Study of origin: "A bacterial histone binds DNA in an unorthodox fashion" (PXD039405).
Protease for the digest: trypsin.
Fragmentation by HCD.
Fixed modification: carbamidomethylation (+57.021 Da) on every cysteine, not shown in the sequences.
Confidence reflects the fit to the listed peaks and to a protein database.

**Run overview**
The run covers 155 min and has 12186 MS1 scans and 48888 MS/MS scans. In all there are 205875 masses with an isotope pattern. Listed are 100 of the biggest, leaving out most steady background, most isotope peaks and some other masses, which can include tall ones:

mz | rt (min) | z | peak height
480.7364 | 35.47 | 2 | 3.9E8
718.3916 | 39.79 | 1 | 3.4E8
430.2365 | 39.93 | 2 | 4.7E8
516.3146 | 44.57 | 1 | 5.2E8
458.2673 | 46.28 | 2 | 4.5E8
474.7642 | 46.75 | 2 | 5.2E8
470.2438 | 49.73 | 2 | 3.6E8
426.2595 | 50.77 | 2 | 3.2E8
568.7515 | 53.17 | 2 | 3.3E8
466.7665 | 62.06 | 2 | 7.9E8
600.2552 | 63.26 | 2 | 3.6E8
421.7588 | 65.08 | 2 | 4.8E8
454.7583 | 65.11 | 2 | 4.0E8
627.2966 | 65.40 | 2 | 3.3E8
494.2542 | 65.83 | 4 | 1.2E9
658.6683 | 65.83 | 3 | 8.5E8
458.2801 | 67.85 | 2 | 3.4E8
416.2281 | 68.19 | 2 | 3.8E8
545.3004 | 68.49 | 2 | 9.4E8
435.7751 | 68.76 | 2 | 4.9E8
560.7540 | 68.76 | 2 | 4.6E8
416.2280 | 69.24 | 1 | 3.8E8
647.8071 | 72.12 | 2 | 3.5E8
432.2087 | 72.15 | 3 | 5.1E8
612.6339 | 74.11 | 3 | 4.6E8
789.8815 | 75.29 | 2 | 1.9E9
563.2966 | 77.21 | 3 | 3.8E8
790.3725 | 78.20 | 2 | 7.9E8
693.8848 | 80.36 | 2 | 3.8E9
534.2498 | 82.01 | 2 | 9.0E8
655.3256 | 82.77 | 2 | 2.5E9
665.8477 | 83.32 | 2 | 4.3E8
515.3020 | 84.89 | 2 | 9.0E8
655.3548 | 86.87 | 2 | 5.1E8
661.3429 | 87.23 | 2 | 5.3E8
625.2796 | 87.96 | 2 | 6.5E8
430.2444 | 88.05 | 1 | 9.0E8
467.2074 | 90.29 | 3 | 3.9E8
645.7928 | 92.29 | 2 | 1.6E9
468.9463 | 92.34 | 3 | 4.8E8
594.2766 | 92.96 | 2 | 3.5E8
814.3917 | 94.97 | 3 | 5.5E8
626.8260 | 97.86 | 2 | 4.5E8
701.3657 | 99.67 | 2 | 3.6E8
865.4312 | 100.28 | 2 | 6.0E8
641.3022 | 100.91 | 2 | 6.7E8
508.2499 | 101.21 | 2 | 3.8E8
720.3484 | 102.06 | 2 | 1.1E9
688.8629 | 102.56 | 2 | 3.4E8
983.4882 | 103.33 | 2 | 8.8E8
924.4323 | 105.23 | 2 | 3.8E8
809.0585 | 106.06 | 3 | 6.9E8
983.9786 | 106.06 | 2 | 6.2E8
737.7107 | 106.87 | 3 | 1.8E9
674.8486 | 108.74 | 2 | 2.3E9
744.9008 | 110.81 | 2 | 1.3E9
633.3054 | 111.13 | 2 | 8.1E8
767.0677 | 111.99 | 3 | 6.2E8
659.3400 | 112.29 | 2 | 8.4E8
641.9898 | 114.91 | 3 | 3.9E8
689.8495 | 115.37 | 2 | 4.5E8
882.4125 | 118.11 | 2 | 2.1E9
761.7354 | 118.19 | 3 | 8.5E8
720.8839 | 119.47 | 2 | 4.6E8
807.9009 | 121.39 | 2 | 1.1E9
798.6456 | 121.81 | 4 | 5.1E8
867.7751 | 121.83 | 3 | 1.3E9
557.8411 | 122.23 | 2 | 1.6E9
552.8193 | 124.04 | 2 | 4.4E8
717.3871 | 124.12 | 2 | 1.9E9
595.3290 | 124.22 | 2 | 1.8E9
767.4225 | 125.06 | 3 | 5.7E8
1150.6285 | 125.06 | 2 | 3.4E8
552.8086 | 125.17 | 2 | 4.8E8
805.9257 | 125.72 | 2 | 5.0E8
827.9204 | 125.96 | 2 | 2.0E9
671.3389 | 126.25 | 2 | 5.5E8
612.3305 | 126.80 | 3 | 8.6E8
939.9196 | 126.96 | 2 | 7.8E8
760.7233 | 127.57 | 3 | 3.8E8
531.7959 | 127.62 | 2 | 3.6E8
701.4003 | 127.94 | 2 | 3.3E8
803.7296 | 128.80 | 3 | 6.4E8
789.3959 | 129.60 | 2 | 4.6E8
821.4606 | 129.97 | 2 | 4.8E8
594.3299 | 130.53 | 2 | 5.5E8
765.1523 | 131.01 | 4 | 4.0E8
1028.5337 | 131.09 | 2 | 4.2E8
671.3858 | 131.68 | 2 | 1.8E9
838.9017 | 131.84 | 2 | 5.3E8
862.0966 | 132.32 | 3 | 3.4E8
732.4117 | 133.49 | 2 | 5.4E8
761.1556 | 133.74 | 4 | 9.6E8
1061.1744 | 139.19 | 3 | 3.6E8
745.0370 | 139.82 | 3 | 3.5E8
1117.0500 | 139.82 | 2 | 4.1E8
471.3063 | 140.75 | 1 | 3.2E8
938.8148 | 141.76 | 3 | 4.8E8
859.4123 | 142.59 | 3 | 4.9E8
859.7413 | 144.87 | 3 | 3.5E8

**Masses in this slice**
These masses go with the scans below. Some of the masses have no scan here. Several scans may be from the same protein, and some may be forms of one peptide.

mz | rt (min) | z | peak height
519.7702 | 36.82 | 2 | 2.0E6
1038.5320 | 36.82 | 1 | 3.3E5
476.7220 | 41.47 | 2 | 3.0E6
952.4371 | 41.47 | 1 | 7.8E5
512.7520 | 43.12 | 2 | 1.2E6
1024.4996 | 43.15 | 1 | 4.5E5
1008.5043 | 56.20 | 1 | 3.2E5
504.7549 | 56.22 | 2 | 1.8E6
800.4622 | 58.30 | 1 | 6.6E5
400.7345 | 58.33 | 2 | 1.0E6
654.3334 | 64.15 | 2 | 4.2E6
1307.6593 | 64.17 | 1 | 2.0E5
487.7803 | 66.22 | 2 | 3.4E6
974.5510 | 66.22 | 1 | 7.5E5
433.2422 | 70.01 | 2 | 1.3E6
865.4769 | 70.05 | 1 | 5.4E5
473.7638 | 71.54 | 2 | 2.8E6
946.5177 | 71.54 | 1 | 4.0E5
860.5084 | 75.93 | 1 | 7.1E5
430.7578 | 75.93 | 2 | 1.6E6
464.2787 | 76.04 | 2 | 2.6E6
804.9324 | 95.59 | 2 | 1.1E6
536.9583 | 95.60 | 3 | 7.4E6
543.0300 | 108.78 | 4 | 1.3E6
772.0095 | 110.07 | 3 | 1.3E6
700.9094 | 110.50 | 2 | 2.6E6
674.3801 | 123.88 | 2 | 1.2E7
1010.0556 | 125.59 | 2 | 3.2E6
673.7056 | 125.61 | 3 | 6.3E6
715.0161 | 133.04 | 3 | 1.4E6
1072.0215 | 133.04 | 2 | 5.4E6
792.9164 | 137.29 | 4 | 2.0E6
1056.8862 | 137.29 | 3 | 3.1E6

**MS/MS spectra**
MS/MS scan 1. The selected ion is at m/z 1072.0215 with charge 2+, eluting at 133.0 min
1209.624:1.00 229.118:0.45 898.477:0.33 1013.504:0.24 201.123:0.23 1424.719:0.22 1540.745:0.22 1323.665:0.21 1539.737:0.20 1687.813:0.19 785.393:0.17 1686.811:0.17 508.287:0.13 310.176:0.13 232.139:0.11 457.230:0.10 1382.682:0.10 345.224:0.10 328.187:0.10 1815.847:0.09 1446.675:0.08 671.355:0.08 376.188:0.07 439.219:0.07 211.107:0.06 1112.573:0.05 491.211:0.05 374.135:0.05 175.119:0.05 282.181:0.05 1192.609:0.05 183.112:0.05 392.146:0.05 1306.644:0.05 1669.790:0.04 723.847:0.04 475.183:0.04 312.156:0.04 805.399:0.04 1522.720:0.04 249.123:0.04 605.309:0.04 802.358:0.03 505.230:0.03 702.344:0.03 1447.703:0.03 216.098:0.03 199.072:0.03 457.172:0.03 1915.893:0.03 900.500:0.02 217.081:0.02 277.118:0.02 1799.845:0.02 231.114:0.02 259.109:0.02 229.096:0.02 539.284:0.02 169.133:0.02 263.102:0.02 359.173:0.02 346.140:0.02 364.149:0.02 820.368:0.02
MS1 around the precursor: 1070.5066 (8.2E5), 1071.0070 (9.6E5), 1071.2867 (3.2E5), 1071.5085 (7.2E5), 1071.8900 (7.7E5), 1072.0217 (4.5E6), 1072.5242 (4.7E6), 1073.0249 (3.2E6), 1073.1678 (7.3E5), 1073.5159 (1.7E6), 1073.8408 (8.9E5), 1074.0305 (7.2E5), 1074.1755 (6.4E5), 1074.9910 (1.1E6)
Explained peaks:
ion	m/z
y1	175.119
internal DT-H2O	199.072
a2	201.123
b2-H2O	211.107
internal TN	216.098
internal DT	217.081
b2	229.118
y2	232.139
internal EF-CO	249.123
internal EF-H2O	259.109
internal FD	263.102
internal EF	277.118
b3-H2O	310.176
internal PVD	312.156
b3	328.187
y3	345.224
internal FDT-H2O	346.140
internal FDT	364.149
internal EFD-H2O	374.135
internal VEF	376.188
internal EFD	392.146
b4-H2O	439.219
b4	457.230
internal VEFD	491.211
y4	508.287
internal PVDLN	539.284
y5	671.355
internal PVDLNY	702.344
y6	785.393
b7-H2O	802.358
b7	820.368
y7	898.477
y8	1013.504
y9	1112.573
y10-NH3	1192.609
y10	1209.624
y11-NH3	1306.644
y11	1323.665
y12	1424.719
y13-NH3	1522.720
y13	1539.737
y13 iso1	1540.745
y14-NH3	1669.790
y14	1686.811
y14 iso1	1687.813
y15	1815.847
Assignment: EVVEFDTNPVDLNYYLGR, 99%
Protein: Nod factor export ATP-binding protein I (nodI, Q6MRE9)

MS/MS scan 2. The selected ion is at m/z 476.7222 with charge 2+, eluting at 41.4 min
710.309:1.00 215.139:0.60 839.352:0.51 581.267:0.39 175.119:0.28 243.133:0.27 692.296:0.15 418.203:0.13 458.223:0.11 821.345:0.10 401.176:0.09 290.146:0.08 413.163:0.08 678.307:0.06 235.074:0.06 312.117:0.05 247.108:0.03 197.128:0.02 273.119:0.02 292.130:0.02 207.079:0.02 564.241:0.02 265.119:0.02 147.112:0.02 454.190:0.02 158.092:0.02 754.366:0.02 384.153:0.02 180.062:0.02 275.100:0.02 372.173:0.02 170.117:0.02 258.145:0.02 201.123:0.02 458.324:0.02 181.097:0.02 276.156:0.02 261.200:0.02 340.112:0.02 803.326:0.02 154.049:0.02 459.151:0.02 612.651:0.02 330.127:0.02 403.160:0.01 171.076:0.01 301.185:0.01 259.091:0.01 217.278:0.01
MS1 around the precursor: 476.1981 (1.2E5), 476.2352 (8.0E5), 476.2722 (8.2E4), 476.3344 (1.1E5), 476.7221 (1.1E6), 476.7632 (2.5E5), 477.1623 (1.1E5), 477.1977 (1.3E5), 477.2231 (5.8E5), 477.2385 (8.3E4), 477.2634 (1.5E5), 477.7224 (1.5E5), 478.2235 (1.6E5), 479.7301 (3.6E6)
Explained peaks:
ion	m/z
y1-NH3	158.092
y1	175.119
a2	215.139
b2	243.133
internal EE	259.091
y2-NH3	273.119
y2	290.146
internal YQ	292.130
b3	372.173
y3-NH3	401.176
y3	418.203
y4-NH3	564.241
y4	581.267
y5-H2O	692.296
y5	710.309
y6-H2O	821.345
y6	839.352
Assignment: LEEYQDR, 99%
Protein: Nod factor export ATP-binding protein I (nodI, Q6MRE9)

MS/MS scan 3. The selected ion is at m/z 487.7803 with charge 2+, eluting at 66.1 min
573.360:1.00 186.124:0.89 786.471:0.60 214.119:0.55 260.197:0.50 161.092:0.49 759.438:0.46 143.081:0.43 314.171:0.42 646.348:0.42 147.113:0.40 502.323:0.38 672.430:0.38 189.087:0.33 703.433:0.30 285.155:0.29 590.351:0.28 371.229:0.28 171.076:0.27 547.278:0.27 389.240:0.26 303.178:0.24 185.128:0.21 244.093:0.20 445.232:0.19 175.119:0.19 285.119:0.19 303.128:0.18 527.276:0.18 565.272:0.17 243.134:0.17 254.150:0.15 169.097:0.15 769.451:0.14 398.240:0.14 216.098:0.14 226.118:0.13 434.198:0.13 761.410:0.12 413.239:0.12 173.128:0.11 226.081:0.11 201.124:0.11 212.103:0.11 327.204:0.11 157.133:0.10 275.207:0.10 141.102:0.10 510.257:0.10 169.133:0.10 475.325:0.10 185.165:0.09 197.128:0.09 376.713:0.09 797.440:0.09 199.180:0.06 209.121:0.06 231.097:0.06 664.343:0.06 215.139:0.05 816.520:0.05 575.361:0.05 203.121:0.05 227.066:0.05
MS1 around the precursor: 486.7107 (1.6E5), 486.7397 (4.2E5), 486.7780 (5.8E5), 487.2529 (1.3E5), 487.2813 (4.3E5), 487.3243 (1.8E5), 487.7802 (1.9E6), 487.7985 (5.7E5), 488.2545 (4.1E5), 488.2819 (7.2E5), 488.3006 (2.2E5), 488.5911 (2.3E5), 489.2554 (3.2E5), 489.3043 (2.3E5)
Explained peaks:
ion	m/z
y1	147.113
a2	161.092
b2-H2O	171.076
b2	189.087
y2	260.197
b3-H2O	285.119
internal NVA	285.155
b3	303.128
internal AIE	314.171
y3-H2O	371.229
y3	389.240
internal NVAI	398.240
internal VAIE	413.239
y4	502.323
y5	573.360
y6	672.430
y7-NH3	769.451
y7	786.471
Assignment: STNVAIEIK, 99%
Protein: Nod factor export ATP-binding protein I (nodI, Q6MRE9)

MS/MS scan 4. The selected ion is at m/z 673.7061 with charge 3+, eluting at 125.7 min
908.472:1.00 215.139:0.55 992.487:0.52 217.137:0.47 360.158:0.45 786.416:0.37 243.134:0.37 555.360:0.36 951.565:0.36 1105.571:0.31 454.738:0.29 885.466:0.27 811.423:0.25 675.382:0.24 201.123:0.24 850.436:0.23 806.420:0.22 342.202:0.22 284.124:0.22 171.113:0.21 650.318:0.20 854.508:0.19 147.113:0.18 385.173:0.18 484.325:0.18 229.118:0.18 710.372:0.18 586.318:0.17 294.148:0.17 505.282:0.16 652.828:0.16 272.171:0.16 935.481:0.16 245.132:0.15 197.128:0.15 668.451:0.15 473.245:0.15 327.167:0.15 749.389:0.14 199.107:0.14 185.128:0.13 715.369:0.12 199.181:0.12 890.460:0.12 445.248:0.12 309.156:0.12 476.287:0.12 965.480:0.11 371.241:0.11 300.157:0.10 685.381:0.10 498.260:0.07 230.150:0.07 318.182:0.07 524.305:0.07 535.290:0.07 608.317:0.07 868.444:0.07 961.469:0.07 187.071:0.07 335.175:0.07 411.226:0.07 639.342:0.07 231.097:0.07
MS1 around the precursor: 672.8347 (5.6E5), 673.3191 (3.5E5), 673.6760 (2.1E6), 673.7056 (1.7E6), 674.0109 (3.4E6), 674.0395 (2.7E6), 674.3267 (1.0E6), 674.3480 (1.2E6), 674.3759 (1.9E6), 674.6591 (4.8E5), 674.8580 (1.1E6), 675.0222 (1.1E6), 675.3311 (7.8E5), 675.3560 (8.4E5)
Explained peaks:
ion	m/z
y1	147.113
b2	185.128
y2-H2O	230.150
internal ADL	300.157
internal PTAD	385.173
y3	411.226
y8++	454.738
y4	524.305
y5	639.342
y6	710.372
y7	811.423
b9-NH3	868.444
b9	885.466
y8-H2O	890.460
y8	908.472
Assignment: LAQSEVTGVLLPTADLYTK, 99%
Protein: Imidazolonepropionase (hutI, Q6MJP9)
Further peaks fit a co-eluting peptide: MLDILEPTQQTVDQLM(ox)K/3 at m/z 673.68, with b2 245.132, y2 294.148, b3 360.158, b4 473.245, y4 535.290, y5 650.318, b6 715.369, y6 749.389, y7 850.436

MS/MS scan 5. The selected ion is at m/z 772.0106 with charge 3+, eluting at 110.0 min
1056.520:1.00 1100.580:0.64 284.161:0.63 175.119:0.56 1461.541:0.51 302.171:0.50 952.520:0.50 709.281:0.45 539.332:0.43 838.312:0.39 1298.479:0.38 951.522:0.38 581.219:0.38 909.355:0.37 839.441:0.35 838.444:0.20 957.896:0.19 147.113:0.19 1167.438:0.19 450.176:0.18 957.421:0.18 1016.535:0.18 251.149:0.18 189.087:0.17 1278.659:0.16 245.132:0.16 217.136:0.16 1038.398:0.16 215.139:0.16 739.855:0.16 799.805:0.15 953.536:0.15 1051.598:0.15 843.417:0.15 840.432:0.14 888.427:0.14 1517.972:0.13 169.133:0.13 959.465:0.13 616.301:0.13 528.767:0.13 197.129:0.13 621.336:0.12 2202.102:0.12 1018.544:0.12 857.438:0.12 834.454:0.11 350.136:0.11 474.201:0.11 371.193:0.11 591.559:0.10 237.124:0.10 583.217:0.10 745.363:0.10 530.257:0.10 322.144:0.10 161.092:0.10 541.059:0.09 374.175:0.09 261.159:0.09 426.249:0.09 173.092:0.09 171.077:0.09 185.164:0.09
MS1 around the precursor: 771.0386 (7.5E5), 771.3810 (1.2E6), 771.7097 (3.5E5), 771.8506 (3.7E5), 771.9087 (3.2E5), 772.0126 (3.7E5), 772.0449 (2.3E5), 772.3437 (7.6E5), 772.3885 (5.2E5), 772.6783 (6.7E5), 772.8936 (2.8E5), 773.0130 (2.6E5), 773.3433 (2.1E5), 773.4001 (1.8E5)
Explained peaks:
ion	m/z
a2	161.092
b2-H2O	171.077
y1	175.119
b2	189.087
b3-H2O	284.161
b3	302.171
y3	450.176
y4	581.219
y5	709.281
y12++	799.805
y6	838.312
y7	909.355
b9	1016.535
y8	1038.398
y9	1167.438
y10	1298.479
y11	1461.541
Assignment: STLVLTTHYMEEAEQMCDR, 99%
Protein: Nod factor export ATP-binding protein I (nodI, Q6MRE9)

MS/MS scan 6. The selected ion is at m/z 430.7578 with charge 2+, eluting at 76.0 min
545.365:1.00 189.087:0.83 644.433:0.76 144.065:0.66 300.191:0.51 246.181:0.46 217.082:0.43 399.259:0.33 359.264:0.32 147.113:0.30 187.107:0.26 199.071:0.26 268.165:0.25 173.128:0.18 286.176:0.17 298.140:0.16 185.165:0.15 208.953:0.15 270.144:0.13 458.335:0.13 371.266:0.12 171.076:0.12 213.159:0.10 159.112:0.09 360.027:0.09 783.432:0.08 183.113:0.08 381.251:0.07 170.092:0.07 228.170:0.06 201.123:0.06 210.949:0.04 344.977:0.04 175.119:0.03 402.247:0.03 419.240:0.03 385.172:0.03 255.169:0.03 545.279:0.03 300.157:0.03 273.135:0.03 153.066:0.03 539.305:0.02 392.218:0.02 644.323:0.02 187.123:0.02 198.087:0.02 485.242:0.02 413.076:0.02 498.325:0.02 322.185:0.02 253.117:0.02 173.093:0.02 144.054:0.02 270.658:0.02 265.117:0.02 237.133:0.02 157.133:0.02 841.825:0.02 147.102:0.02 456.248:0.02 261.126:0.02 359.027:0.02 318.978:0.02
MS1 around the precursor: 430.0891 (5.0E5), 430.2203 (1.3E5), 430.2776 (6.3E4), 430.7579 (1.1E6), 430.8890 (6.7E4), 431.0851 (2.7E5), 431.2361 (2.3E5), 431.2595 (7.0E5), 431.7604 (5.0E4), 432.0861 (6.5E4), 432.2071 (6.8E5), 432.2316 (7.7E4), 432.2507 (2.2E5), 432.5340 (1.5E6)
Explained peaks:
ion	m/z
y1	147.113
internal VS-CO	159.112
internal TV-CO	173.128
internal TV-H2O	183.113
internal VL-CO	185.165
internal VS	187.107
a2	189.087
b2-H2O	199.071
internal TV	201.123
internal VL	213.159
b2	217.082
y2-H2O	228.170
y2	246.181
internal VSV-H2O	268.165
internal VSV	286.176
b3-H2O	298.140
internal SVL	300.191
y3	359.264
b4-H2O	385.172
internal VSVL	399.259
y4	458.335
y5	545.365
y6	644.433
Assignment: DTVSVLVK, 99%
Protein: Nod factor export ATP-binding protein I (nodI, Q6MRE9)

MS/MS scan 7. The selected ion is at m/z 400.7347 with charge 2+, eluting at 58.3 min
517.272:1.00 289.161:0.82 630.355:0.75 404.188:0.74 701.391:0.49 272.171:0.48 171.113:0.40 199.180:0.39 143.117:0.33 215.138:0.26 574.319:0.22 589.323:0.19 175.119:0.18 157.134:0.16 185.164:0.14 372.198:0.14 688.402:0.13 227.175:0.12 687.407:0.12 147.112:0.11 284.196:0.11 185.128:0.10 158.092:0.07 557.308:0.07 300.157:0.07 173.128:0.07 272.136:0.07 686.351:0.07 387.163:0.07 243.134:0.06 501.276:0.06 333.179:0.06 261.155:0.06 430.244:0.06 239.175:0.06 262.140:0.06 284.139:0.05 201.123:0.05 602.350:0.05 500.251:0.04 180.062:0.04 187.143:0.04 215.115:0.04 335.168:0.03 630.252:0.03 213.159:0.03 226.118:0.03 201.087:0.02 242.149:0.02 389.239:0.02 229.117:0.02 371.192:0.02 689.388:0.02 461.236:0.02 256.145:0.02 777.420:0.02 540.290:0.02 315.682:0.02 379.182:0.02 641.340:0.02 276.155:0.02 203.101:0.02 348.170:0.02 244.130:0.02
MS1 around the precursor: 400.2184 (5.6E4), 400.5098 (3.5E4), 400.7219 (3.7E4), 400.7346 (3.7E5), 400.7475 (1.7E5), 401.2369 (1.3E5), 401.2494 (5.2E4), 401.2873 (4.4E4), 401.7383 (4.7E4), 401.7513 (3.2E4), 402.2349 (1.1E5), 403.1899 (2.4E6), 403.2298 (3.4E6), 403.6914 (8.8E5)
Explained peaks:
ion	m/z
a2	143.117
internal AI-CO	157.134
y1-NH3	158.092
b2	171.113
y1	175.119
internal AI	185.128
internal II-CO	199.180
internal ID-CO	201.123
y2-NH3	215.115
internal II	227.175
internal ID	229.117
y3-NH3	272.136
b3	284.196
y3	289.161
y6++	315.682
y4-NH3	387.163
y4	404.188
y5	517.272
y6	630.355
y7	701.391
Assignment: VAIIDGGR, 99%
Protein: Nod factor export ATP-binding protein I (nodI, Q6MRE9)

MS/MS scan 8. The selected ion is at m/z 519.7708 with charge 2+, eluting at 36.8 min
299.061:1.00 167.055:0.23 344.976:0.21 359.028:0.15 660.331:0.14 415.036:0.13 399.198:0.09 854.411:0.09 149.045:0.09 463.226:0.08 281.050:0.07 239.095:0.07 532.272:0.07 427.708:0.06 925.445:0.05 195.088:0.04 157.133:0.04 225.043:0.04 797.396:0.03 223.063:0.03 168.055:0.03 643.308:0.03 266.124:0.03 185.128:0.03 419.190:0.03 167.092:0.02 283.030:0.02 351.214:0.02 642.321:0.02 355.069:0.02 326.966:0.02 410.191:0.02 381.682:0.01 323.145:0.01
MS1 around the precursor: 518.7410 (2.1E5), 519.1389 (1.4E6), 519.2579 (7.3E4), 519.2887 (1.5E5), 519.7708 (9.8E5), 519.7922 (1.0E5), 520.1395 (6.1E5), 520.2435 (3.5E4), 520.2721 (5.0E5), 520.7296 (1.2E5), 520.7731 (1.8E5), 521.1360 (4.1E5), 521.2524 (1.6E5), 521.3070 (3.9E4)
Explained peaks:
ion	m/z
a2	157.133
b2	185.128
internal AGH	266.124
internal GHQ	323.145
y6++	399.198
y3	419.190
y7++	427.708
y8++	463.226
y4	532.272
y5-H2O	642.321
y5-NH3	643.308
y5	660.331
y6	797.396
y7	854.411
y8	925.445
Assignment: LAGHQLRDE, 99%
Protein: Nod factor export ATP-binding protein I (nodI, Q6MRE9)

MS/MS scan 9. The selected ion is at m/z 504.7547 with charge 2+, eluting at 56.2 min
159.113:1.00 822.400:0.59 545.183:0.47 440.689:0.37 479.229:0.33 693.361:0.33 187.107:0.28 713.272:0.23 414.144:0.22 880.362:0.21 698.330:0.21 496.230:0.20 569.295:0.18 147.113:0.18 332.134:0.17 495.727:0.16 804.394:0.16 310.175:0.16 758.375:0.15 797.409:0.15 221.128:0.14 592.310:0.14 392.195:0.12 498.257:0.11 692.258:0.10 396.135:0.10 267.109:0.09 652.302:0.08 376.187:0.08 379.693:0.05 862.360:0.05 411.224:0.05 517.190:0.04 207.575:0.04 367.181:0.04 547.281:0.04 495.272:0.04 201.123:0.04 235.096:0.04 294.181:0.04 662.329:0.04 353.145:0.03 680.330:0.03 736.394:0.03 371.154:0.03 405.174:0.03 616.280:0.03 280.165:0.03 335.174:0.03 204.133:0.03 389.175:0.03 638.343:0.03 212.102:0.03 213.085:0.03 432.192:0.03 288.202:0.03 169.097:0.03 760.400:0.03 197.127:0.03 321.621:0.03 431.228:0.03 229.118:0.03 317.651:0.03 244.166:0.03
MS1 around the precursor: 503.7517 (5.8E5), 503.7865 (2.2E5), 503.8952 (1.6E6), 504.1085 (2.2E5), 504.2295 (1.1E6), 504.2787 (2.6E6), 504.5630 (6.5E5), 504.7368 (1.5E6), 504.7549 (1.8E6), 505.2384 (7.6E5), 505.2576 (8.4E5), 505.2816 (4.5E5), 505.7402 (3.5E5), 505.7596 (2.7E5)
Explained peaks:
ion	m/z
y1	147.113
a2	159.113
b2-H2O	169.097
b2	187.107
internal LS	201.123
internal VE	229.118
y3	335.174
y4	392.195
y5	479.229
y6	592.310
y7	693.361
y8-H2O	804.394
y8	822.400
Assignment: SVETLSGGMK, 99%
Protein: Nod factor export ATP-binding protein I (nodI, Q6MRE9)
Further peaks fit a co-eluting peptide: HEM(ox)MPAVEASTYK/3 at m/z 503.89, with b2 267.109, y2 310.175, y3 411.224, b3 414.144, y4 498.257, b4 545.183, y5 569.295, y6 698.330, b6 713.272

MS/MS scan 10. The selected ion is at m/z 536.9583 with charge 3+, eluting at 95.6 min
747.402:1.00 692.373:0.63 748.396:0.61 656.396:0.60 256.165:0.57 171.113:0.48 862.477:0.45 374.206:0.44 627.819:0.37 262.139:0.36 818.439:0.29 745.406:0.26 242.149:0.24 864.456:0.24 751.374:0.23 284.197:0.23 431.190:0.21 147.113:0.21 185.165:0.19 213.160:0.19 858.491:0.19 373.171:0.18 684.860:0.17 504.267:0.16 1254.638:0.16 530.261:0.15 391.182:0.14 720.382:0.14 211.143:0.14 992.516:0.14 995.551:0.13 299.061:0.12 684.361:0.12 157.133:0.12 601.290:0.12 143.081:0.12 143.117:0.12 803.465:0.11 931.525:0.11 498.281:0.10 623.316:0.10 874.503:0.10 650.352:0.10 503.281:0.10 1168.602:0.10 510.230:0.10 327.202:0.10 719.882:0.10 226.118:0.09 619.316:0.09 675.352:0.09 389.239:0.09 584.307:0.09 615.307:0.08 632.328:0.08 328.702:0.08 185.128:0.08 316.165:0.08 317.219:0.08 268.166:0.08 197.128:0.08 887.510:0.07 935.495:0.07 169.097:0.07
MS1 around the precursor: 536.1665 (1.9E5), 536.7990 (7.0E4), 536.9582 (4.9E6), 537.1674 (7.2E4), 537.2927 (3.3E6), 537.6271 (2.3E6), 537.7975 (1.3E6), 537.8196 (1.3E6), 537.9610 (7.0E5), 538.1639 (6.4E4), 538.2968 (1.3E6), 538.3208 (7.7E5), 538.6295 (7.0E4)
Explained peaks:
ion	m/z
a2	143.117
y1	147.113
b2	171.113
b3	242.149
y2	262.139
y3-H2O	373.171
y3	391.182
y8++	498.281
y4	504.267
y10++	584.307
y5-NH3	615.307
y11++	627.819
y5	632.328
y12-H2O++	675.352
y12++	684.361
y12++ iso1	684.860
y13++	719.882
y13++ iso1	720.382
y6	745.406
y14++	748.396
b8	751.374
y7	858.491
b9	864.456
y8	995.551
y11	1254.638
Assignment: LGALSGDHLLQIEDK, 99%
Protein: Imidazolonepropionase (hutI, Q6MJP9)
Further peaks fit a co-eluting peptide: AALAPFADVAK/2 at m/z 537.30, with b2 143.081, b3 256.165, y3 317.219, b4 327.202, y5 503.281, y6 650.352, y7 747.402, y8 818.439, y9 931.525

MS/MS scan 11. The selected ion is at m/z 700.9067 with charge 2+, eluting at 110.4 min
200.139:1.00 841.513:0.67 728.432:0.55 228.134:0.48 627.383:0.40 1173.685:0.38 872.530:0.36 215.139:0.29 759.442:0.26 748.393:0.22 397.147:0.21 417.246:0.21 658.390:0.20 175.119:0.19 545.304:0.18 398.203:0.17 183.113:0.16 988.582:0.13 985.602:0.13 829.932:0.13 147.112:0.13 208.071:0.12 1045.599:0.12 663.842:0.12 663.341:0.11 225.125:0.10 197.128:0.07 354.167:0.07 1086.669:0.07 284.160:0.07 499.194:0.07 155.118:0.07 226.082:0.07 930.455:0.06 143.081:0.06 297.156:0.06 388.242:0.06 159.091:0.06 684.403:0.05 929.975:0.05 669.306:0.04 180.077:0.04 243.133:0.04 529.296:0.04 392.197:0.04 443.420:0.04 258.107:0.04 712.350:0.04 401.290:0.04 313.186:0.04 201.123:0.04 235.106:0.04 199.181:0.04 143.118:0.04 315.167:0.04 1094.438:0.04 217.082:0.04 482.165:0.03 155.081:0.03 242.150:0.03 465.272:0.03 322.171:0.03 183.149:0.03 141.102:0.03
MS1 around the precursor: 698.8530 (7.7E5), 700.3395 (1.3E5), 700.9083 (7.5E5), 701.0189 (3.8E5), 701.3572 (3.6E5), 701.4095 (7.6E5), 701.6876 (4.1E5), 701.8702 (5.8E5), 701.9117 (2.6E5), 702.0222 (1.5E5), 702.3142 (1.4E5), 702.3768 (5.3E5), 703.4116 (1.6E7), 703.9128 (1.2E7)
Explained peaks:
ion	m/z
internal AA	143.081
y1	147.112
internal TL-H2O	197.128
a2	200.139
y2-NH3	201.123
internal TL	215.139
b2	228.134
internal LQ	242.150
b3-H2O	297.156
b3	315.167
b4-H2O	398.203
y5	417.246
b5	529.296
y6	545.304
y7	658.390
y8	759.442
y9	872.530
y10	985.602
y11	1086.669
y12	1173.685
Assignment: NISTLLTLQGAAAK, 99%
Protein: Imidazolonepropionase (hutI, Q6MJP9)

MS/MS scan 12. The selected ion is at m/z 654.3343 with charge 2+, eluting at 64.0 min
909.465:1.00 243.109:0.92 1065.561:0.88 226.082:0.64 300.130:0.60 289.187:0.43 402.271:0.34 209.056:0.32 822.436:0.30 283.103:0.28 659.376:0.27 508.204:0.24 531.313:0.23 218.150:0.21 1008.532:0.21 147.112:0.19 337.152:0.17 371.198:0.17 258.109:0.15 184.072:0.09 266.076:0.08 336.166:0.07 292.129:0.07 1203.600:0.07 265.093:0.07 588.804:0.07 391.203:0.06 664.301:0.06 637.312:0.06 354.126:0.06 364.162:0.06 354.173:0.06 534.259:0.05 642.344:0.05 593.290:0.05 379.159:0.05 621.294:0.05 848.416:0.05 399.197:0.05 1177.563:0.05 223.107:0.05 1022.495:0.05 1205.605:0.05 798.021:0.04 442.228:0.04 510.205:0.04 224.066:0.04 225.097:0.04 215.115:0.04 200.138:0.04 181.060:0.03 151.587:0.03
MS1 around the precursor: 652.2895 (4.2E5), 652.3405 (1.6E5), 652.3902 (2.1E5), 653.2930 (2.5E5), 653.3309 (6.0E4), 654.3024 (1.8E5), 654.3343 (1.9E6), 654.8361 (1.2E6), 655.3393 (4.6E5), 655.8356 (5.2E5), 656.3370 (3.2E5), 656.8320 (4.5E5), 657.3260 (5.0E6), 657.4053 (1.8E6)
Explained peaks:
ion	m/z
y1	147.112
y2-H2O	200.138
a2	215.115
y2	218.150
b2-H2O	225.097
b2-NH3	226.082
b2	243.109
internal QE	258.109
b3-NH3	283.103
y3	289.187
internal YQ	292.129
b3	300.130
internal SYQ	379.159
b4	399.197
y4	402.271
internal QEIA	442.228
internal SYQE	508.204
y5	531.313
internal YQEI	534.259
y11-NH3++	588.804
y6-NH3	642.344
y6	659.376
y7	822.436
y8	909.465
y9	1008.532
y10	1065.561
Assignment: NQGVSYQEIAAK, 99%
Protein: Imidazolonepropionase (hutI, Q6MJP9)

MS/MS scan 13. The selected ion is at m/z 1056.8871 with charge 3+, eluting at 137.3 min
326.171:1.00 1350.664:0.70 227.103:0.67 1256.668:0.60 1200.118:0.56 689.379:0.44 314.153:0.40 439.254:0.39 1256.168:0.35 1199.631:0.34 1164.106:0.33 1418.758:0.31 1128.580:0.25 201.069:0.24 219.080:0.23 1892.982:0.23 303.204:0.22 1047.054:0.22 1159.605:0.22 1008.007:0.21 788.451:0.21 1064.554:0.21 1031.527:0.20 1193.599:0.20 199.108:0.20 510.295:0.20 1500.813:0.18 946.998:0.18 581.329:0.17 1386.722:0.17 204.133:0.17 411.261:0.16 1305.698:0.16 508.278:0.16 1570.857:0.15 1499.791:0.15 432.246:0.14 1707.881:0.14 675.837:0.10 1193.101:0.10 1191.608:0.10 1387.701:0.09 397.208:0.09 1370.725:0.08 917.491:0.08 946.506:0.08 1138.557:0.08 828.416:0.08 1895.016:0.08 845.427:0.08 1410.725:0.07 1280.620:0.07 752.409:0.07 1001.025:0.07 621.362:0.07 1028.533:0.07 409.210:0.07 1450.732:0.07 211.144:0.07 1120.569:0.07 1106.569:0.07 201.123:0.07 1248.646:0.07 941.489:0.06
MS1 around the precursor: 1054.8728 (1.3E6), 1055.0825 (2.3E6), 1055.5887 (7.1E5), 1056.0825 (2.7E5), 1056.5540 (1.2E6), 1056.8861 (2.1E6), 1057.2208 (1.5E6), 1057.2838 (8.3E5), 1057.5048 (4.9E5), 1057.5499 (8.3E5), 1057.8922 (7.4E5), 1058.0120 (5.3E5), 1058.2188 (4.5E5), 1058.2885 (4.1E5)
Explained peaks:
ion	m/z
internal PE-CO	199.108
b2-H2O	201.069
internal SL	201.123
y2	204.133
internal LP	211.144
b2	219.080
internal PE	227.103
y3	303.204
b3-H2O	314.153
internal PEV	326.171
y4	432.246
internal LPEV	439.254
internal PEVIA	510.295
internal PEVIAA	581.329
y7	689.379
b7-H2O	752.409
y8	788.451
y9	917.491
y19++	946.998
y10	1031.527
y21++	1047.054
y22++	1128.580
y11	1159.605
y23++	1164.106
y24++	1199.631
y25++	1256.168
y25++ iso1	1256.668
y26++	1305.698
y13	1386.722
y28++	1418.758
y14	1499.791
y15	1570.857
y16	1707.881
y19	1892.982
Assignment: MSLPEVIAAYTVGGAHALNLQNEVGSLEVGK selected as M+1, 99%
Protein: Imidazolonepropionase (hutI, Q6MJP9)

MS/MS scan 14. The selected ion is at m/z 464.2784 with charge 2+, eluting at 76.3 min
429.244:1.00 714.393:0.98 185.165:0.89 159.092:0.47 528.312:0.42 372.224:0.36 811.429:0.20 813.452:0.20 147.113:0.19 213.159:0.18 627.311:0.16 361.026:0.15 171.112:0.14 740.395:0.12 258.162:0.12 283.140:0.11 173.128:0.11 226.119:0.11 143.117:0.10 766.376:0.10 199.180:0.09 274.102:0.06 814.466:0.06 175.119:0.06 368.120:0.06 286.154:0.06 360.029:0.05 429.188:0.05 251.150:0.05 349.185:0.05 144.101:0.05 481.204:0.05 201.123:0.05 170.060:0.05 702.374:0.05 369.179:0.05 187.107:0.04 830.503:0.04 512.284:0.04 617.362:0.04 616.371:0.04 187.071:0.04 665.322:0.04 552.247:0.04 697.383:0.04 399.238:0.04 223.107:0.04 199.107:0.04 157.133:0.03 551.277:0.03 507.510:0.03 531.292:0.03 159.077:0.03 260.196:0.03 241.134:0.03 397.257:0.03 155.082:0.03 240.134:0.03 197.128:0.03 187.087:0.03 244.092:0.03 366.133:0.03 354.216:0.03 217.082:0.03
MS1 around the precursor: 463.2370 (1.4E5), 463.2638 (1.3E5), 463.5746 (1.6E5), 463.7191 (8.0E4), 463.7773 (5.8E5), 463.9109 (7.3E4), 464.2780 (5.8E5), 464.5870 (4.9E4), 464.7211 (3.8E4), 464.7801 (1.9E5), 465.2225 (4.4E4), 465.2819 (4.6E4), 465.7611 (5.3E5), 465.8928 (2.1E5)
Explained peaks:
ion	m/z
y1	147.113
internal GP	155.082
Imm-W	159.092
a2	185.165
b2	213.159
internal PQ	226.119
internal VW-CO	258.162
internal GPQ	283.140
internal VW	286.154
y6-NH3++	349.185
y3-H2O	354.216
y3	372.224
b3	399.238
y4	429.244
y5	528.312
y6	714.393
y7	813.452
Assignment: IVWVGPQK selected as M+1, 99%
Protein: Imidazolonepropionase (hutI, Q6MJP9)

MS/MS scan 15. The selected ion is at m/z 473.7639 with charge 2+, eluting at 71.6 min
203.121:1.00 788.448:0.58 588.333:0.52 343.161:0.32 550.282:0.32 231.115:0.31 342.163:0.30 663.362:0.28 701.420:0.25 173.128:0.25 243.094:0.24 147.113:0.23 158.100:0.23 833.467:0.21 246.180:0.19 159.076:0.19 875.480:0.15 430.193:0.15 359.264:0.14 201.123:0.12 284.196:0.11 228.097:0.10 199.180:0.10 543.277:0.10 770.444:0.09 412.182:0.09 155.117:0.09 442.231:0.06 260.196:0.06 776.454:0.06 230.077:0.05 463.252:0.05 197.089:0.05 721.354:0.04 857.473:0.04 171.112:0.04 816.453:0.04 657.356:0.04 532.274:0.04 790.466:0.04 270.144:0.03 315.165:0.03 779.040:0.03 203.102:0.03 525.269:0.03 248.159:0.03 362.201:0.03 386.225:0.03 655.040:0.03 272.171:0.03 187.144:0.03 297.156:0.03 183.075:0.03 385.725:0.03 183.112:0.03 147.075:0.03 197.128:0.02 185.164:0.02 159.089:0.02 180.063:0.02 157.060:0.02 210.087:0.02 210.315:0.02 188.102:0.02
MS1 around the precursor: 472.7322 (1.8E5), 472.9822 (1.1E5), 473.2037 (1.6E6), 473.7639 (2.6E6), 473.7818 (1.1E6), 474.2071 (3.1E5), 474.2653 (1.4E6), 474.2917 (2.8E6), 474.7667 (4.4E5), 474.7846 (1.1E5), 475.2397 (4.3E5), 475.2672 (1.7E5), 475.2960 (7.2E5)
Explained peaks:
ion	m/z
y1	147.113
b2	159.076
b3-H2O	228.097
y2	246.180
internal SLN-H2O	297.156
internal SLN	315.165
internal LND	343.161
y3	359.264
y7-H2O++	385.725
internal SLND	430.193
internal NDLV	442.231
y5	588.333
y6	701.420
y7-H2O	770.444
y7	788.448
y8-H2O	857.473
y8	875.480
Assignment: ASSLNDLVK, 99%
Protein: Imidazolonepropionase (hutI, Q6MJP9)
Further peaks fit a co-eluting peptide: LGLLSTNTK/2 at m/z 473.78, with b2 171.112, y2 248.159, b3 284.196, y3 362.201, y4 463.252, y5 550.282, y6 663.362, y7 776.454, y8 833.467

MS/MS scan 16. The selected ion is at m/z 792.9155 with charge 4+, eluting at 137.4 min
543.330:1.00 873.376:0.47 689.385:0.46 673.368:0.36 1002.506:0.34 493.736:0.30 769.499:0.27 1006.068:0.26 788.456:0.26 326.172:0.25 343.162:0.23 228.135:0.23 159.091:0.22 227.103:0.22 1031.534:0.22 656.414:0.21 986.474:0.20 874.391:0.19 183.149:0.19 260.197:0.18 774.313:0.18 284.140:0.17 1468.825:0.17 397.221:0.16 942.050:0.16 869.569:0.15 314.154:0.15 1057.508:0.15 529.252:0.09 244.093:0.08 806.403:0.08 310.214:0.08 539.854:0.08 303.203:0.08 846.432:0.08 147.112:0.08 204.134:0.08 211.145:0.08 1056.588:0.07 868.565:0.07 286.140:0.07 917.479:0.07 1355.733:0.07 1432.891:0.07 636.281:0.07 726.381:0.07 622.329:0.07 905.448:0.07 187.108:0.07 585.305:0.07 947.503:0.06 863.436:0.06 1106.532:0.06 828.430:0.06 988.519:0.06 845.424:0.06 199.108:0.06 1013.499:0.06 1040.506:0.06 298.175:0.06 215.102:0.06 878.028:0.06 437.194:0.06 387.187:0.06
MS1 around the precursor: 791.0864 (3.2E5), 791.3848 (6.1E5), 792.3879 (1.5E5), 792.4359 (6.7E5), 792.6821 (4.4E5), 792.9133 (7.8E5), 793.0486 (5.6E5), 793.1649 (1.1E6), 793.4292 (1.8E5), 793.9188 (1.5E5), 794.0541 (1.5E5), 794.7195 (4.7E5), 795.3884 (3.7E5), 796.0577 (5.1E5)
Explained peaks:
ion	m/z
y1	147.112
y2-NH3	187.108
y2	204.134
y3	303.203
b3-H2O	314.154
y7	689.385
y8	788.456
y9	917.479
y10	1031.534
Assignment: MSLPEVIAAYTVGGAHALNLQNEVGSLEVGK selected as M+1, 55%
Protein: Imidazolonepropionase (hutI, Q6MJP9), if the peptide is right

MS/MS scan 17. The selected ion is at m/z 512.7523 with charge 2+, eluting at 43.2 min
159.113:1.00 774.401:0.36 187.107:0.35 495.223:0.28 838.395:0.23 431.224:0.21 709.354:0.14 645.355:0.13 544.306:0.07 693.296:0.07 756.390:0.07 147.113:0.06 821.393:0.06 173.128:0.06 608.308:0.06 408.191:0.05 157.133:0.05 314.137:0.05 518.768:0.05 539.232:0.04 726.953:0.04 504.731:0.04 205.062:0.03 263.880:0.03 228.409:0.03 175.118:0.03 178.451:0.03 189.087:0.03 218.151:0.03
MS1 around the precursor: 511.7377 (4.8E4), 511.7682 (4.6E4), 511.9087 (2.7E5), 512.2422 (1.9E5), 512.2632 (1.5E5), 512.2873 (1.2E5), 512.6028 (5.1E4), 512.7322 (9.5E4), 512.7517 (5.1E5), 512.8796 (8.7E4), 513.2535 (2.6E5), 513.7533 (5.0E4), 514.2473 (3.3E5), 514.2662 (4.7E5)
Compared with scan 9, the neutral mass is about 16.00 Da heavier. The peaks in common include that scan's b2 and y1. Moved by the same mass: that scan's y4 to 408.191, y5 to 495.223, y6 to 608.308, y7 to 709.354, y8 to 838.395.
Explained peaks:
ion	m/z
y1	147.113
a2	159.113
b2	187.107
internal GM(ox)	205.062
y4	408.191
y5-CH4SO	431.224
y5	495.223
y6-CH4SO	544.306
y6	608.308
y7-CH4SO	645.355
y7	709.354
y8-CH4SO	774.401
y8	838.395
Assignment: SVETLSGGM(ox)K, 99%
Protein: Nod factor export ATP-binding protein I (nodI, Q6MRE9)

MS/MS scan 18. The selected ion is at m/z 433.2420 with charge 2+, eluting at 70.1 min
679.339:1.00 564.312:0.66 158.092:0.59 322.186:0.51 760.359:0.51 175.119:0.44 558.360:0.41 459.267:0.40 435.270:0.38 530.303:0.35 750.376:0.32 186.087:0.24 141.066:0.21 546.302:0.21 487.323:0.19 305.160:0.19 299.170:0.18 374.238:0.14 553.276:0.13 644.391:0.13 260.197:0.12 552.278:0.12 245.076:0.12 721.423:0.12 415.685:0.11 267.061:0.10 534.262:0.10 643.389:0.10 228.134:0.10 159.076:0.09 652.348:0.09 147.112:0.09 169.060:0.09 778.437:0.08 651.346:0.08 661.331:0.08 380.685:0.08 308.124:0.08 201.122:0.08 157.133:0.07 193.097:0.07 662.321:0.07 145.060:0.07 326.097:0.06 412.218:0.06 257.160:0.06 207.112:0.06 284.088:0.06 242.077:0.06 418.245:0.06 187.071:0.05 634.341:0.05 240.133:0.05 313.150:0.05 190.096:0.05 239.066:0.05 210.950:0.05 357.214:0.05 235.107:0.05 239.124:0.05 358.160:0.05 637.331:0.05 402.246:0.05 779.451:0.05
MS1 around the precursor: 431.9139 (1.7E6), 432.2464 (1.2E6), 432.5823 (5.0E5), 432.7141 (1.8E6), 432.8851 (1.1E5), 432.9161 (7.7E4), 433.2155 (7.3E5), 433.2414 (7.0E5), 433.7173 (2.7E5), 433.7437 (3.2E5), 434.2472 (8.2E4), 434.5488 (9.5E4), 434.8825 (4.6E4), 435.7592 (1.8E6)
Explained peaks:
ion	m/z
b2	145.060
y1	147.112
y2	260.197
b3	308.124
y3-NH3	357.214
y3	374.238
y4	487.323
y5	558.360
y6	721.423
y7	778.437
Assignment: SGYALNLK, 90%
Protein: Imidazolonepropionase (hutI, Q6MJP9)
Further peaks fit a co-eluting peptide: NADELFR/2 at m/z 432.71, with y1 175.119, b2 186.087, y2 322.186, y3 435.270, y4 564.312, y5 679.339, y6 750.376

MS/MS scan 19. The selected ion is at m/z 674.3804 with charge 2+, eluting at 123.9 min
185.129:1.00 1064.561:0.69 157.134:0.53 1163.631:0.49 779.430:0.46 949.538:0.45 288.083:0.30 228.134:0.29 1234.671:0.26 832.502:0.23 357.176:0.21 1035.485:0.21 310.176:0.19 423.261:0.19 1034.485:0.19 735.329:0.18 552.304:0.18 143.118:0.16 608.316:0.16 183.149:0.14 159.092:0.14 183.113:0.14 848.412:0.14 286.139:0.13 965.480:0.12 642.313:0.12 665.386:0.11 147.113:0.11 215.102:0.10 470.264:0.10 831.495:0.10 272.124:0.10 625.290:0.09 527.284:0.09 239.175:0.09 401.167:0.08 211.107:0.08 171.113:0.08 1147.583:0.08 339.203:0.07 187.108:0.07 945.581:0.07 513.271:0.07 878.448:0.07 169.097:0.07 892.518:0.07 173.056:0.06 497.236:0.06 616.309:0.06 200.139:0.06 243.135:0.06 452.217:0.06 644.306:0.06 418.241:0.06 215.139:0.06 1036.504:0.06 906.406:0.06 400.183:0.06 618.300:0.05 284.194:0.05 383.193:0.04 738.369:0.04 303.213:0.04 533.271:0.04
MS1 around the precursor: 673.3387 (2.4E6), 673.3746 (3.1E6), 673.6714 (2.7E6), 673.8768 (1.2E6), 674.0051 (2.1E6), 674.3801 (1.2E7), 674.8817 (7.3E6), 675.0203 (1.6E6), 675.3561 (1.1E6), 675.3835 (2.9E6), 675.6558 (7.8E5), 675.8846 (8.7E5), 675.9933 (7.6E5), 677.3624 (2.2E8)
Explained peaks:
ion	m/z
internal AV-CO	143.118
y1	147.113
a2	157.134
internal AV	171.113
internal DG	173.056
b2	185.129
internal VD-CO	187.108
internal VD	215.102
internal LE-CO	215.139
internal LE	243.135
internal VDG	272.124
b3	284.194
internal AVD	286.139
y2	310.176
internal NLE	357.176
internal DGIN	400.183
y3	423.261
internal INLE	470.264
y4	552.304
y5	665.386
y6	779.430
y7	892.518
y8	949.538
y9	1064.561
y10	1163.631
y11	1234.671
Assignment: IAVDGINLEIYK, 99%
Protein: Nod factor export ATP-binding protein I (nodI, Q6MRE9)
Further peaks fit a co-eluting peptide: LNPIGDNFIWLSDDDRK/3 at m/z 673.34, with b2 228.134, y2 303.213, y3 418.241, y4 533.271, y6 735.329, y7 848.412, y8 1034.485, y9 1147.583

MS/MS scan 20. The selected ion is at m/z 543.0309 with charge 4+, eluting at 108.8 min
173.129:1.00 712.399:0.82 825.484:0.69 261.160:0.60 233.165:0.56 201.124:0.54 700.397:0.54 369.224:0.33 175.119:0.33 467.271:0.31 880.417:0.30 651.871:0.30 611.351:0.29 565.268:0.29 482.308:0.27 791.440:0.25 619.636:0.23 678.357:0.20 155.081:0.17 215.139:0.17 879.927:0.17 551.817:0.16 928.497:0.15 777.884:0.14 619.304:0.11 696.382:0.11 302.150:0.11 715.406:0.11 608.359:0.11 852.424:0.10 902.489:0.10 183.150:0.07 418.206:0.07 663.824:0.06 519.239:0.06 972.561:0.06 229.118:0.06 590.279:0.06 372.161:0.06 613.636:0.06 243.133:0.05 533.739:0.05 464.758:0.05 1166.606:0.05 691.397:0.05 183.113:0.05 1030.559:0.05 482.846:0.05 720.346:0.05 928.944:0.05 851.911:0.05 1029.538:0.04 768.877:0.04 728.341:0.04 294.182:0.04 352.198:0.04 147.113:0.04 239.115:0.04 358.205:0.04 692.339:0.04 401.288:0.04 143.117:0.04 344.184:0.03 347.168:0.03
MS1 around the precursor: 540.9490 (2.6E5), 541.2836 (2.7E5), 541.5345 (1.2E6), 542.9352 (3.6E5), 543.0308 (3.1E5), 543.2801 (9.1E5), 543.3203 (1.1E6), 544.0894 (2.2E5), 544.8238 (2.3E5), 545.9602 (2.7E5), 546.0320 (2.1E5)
Explained peaks:
ion	m/z
a2	173.129
y1	175.119
b2-H2O	183.113
b2	201.124
internal PGF	302.150
y3	347.168
internal THL	352.198
y4	418.206
y8++	464.758
y5	565.268
y16+++	619.304
y16+++ iso1	619.636
y11++	663.824
y6	678.357
y12++	728.341
y13-H2O++	768.877
y13++	777.884
y7	791.440
y15++	879.927
y8	928.497
y9	1029.538
y10	1166.606
Assignment: TVLPGFVECHTHLIFAGDR, 99%
Protein: Imidazolonepropionase (hutI, Q6MJP9)

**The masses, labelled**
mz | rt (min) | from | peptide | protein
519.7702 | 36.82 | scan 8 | LAGHQLRDE | nodI
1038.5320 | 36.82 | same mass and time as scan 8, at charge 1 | LAGHQLRDE | nodI
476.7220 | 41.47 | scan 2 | LEEYQDR | nodI
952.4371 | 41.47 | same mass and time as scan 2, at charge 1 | LEEYQDR | nodI
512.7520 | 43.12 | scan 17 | SVETLSGGM(ox)K | nodI
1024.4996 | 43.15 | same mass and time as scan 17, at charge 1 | SVETLSGGM(ox)K | nodI
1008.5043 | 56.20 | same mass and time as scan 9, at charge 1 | SVETLSGGMK | nodI
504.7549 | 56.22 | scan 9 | SVETLSGGMK | nodI
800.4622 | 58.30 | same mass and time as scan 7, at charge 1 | VAIIDGGR | nodI
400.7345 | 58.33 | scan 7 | VAIIDGGR | nodI
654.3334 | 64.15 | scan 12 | NQGVSYQEIAAK | hutI
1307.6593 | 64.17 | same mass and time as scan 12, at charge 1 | NQGVSYQEIAAK | hutI
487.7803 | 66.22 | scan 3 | STNVAIEIK | nodI
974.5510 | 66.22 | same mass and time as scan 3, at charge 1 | STNVAIEIK | nodI
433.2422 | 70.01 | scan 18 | SGYALNLK | hutI
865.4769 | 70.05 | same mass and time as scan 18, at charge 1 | SGYALNLK | hutI
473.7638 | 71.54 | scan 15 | ASSLNDLVK | hutI
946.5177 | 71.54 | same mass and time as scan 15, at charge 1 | ASSLNDLVK | hutI
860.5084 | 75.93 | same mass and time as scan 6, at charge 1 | DTVSVLVK | nodI
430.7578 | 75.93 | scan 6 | DTVSVLVK | nodI
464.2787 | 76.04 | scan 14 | IVWVGPQK selected as M+1 | hutI
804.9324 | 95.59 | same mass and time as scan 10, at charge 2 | LGALSGDHLLQIEDK | hutI
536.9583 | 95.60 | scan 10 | LGALSGDHLLQIEDK | hutI
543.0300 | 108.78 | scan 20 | TVLPGFVECHTHLIFAGDR | hutI
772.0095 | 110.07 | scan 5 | STLVLTTHYMEEAEQMCDR | nodI
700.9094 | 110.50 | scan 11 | NISTLLTLQGAAAK | hutI
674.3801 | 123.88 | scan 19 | IAVDGINLEIYK | nodI
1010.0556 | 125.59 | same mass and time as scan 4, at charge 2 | LAQSEVTGVLLPTADLYTK | hutI
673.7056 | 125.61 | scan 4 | LAQSEVTGVLLPTADLYTK | hutI
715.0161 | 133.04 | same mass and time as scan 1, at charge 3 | EVVEFDTNPVDLNYYLGR | nodI
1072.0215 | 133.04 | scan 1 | EVVEFDTNPVDLNYYLGR | nodI
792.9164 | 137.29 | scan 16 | MSLPEVIAAYTVGGAHALNLQNEVGSLEVGK selected as M+1 (uncertain) | hutI, if the peptide is right
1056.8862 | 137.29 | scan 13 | MSLPEVIAAYTVGGAHALNLQNEVGSLEVGK selected as M+1 | hutI

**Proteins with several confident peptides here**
- Scans 1, 2, 3, 5, 6, 7, 8, 9, 17 and 19: 9 peptides of Nod factor export ATP-binding protein I (nodI, Q6MRE9). These scans cover residues 2-10, 20-31, 127-143, 188-214, 232-249, 262-269 and 300-308 of its 308 residues.
- Scans 4, 10, 11, 12, 13, 14, 15, 18 and 20: 9 peptides of Imidazolonepropionase (hutI, Q6MJP9). These scans cover residues 16-29, 54-61, 82-100, 108-119, 132-140, 161-168, 273-287, 292-310 and 355-385 of its 423 residues. Scan 16 may belong here too.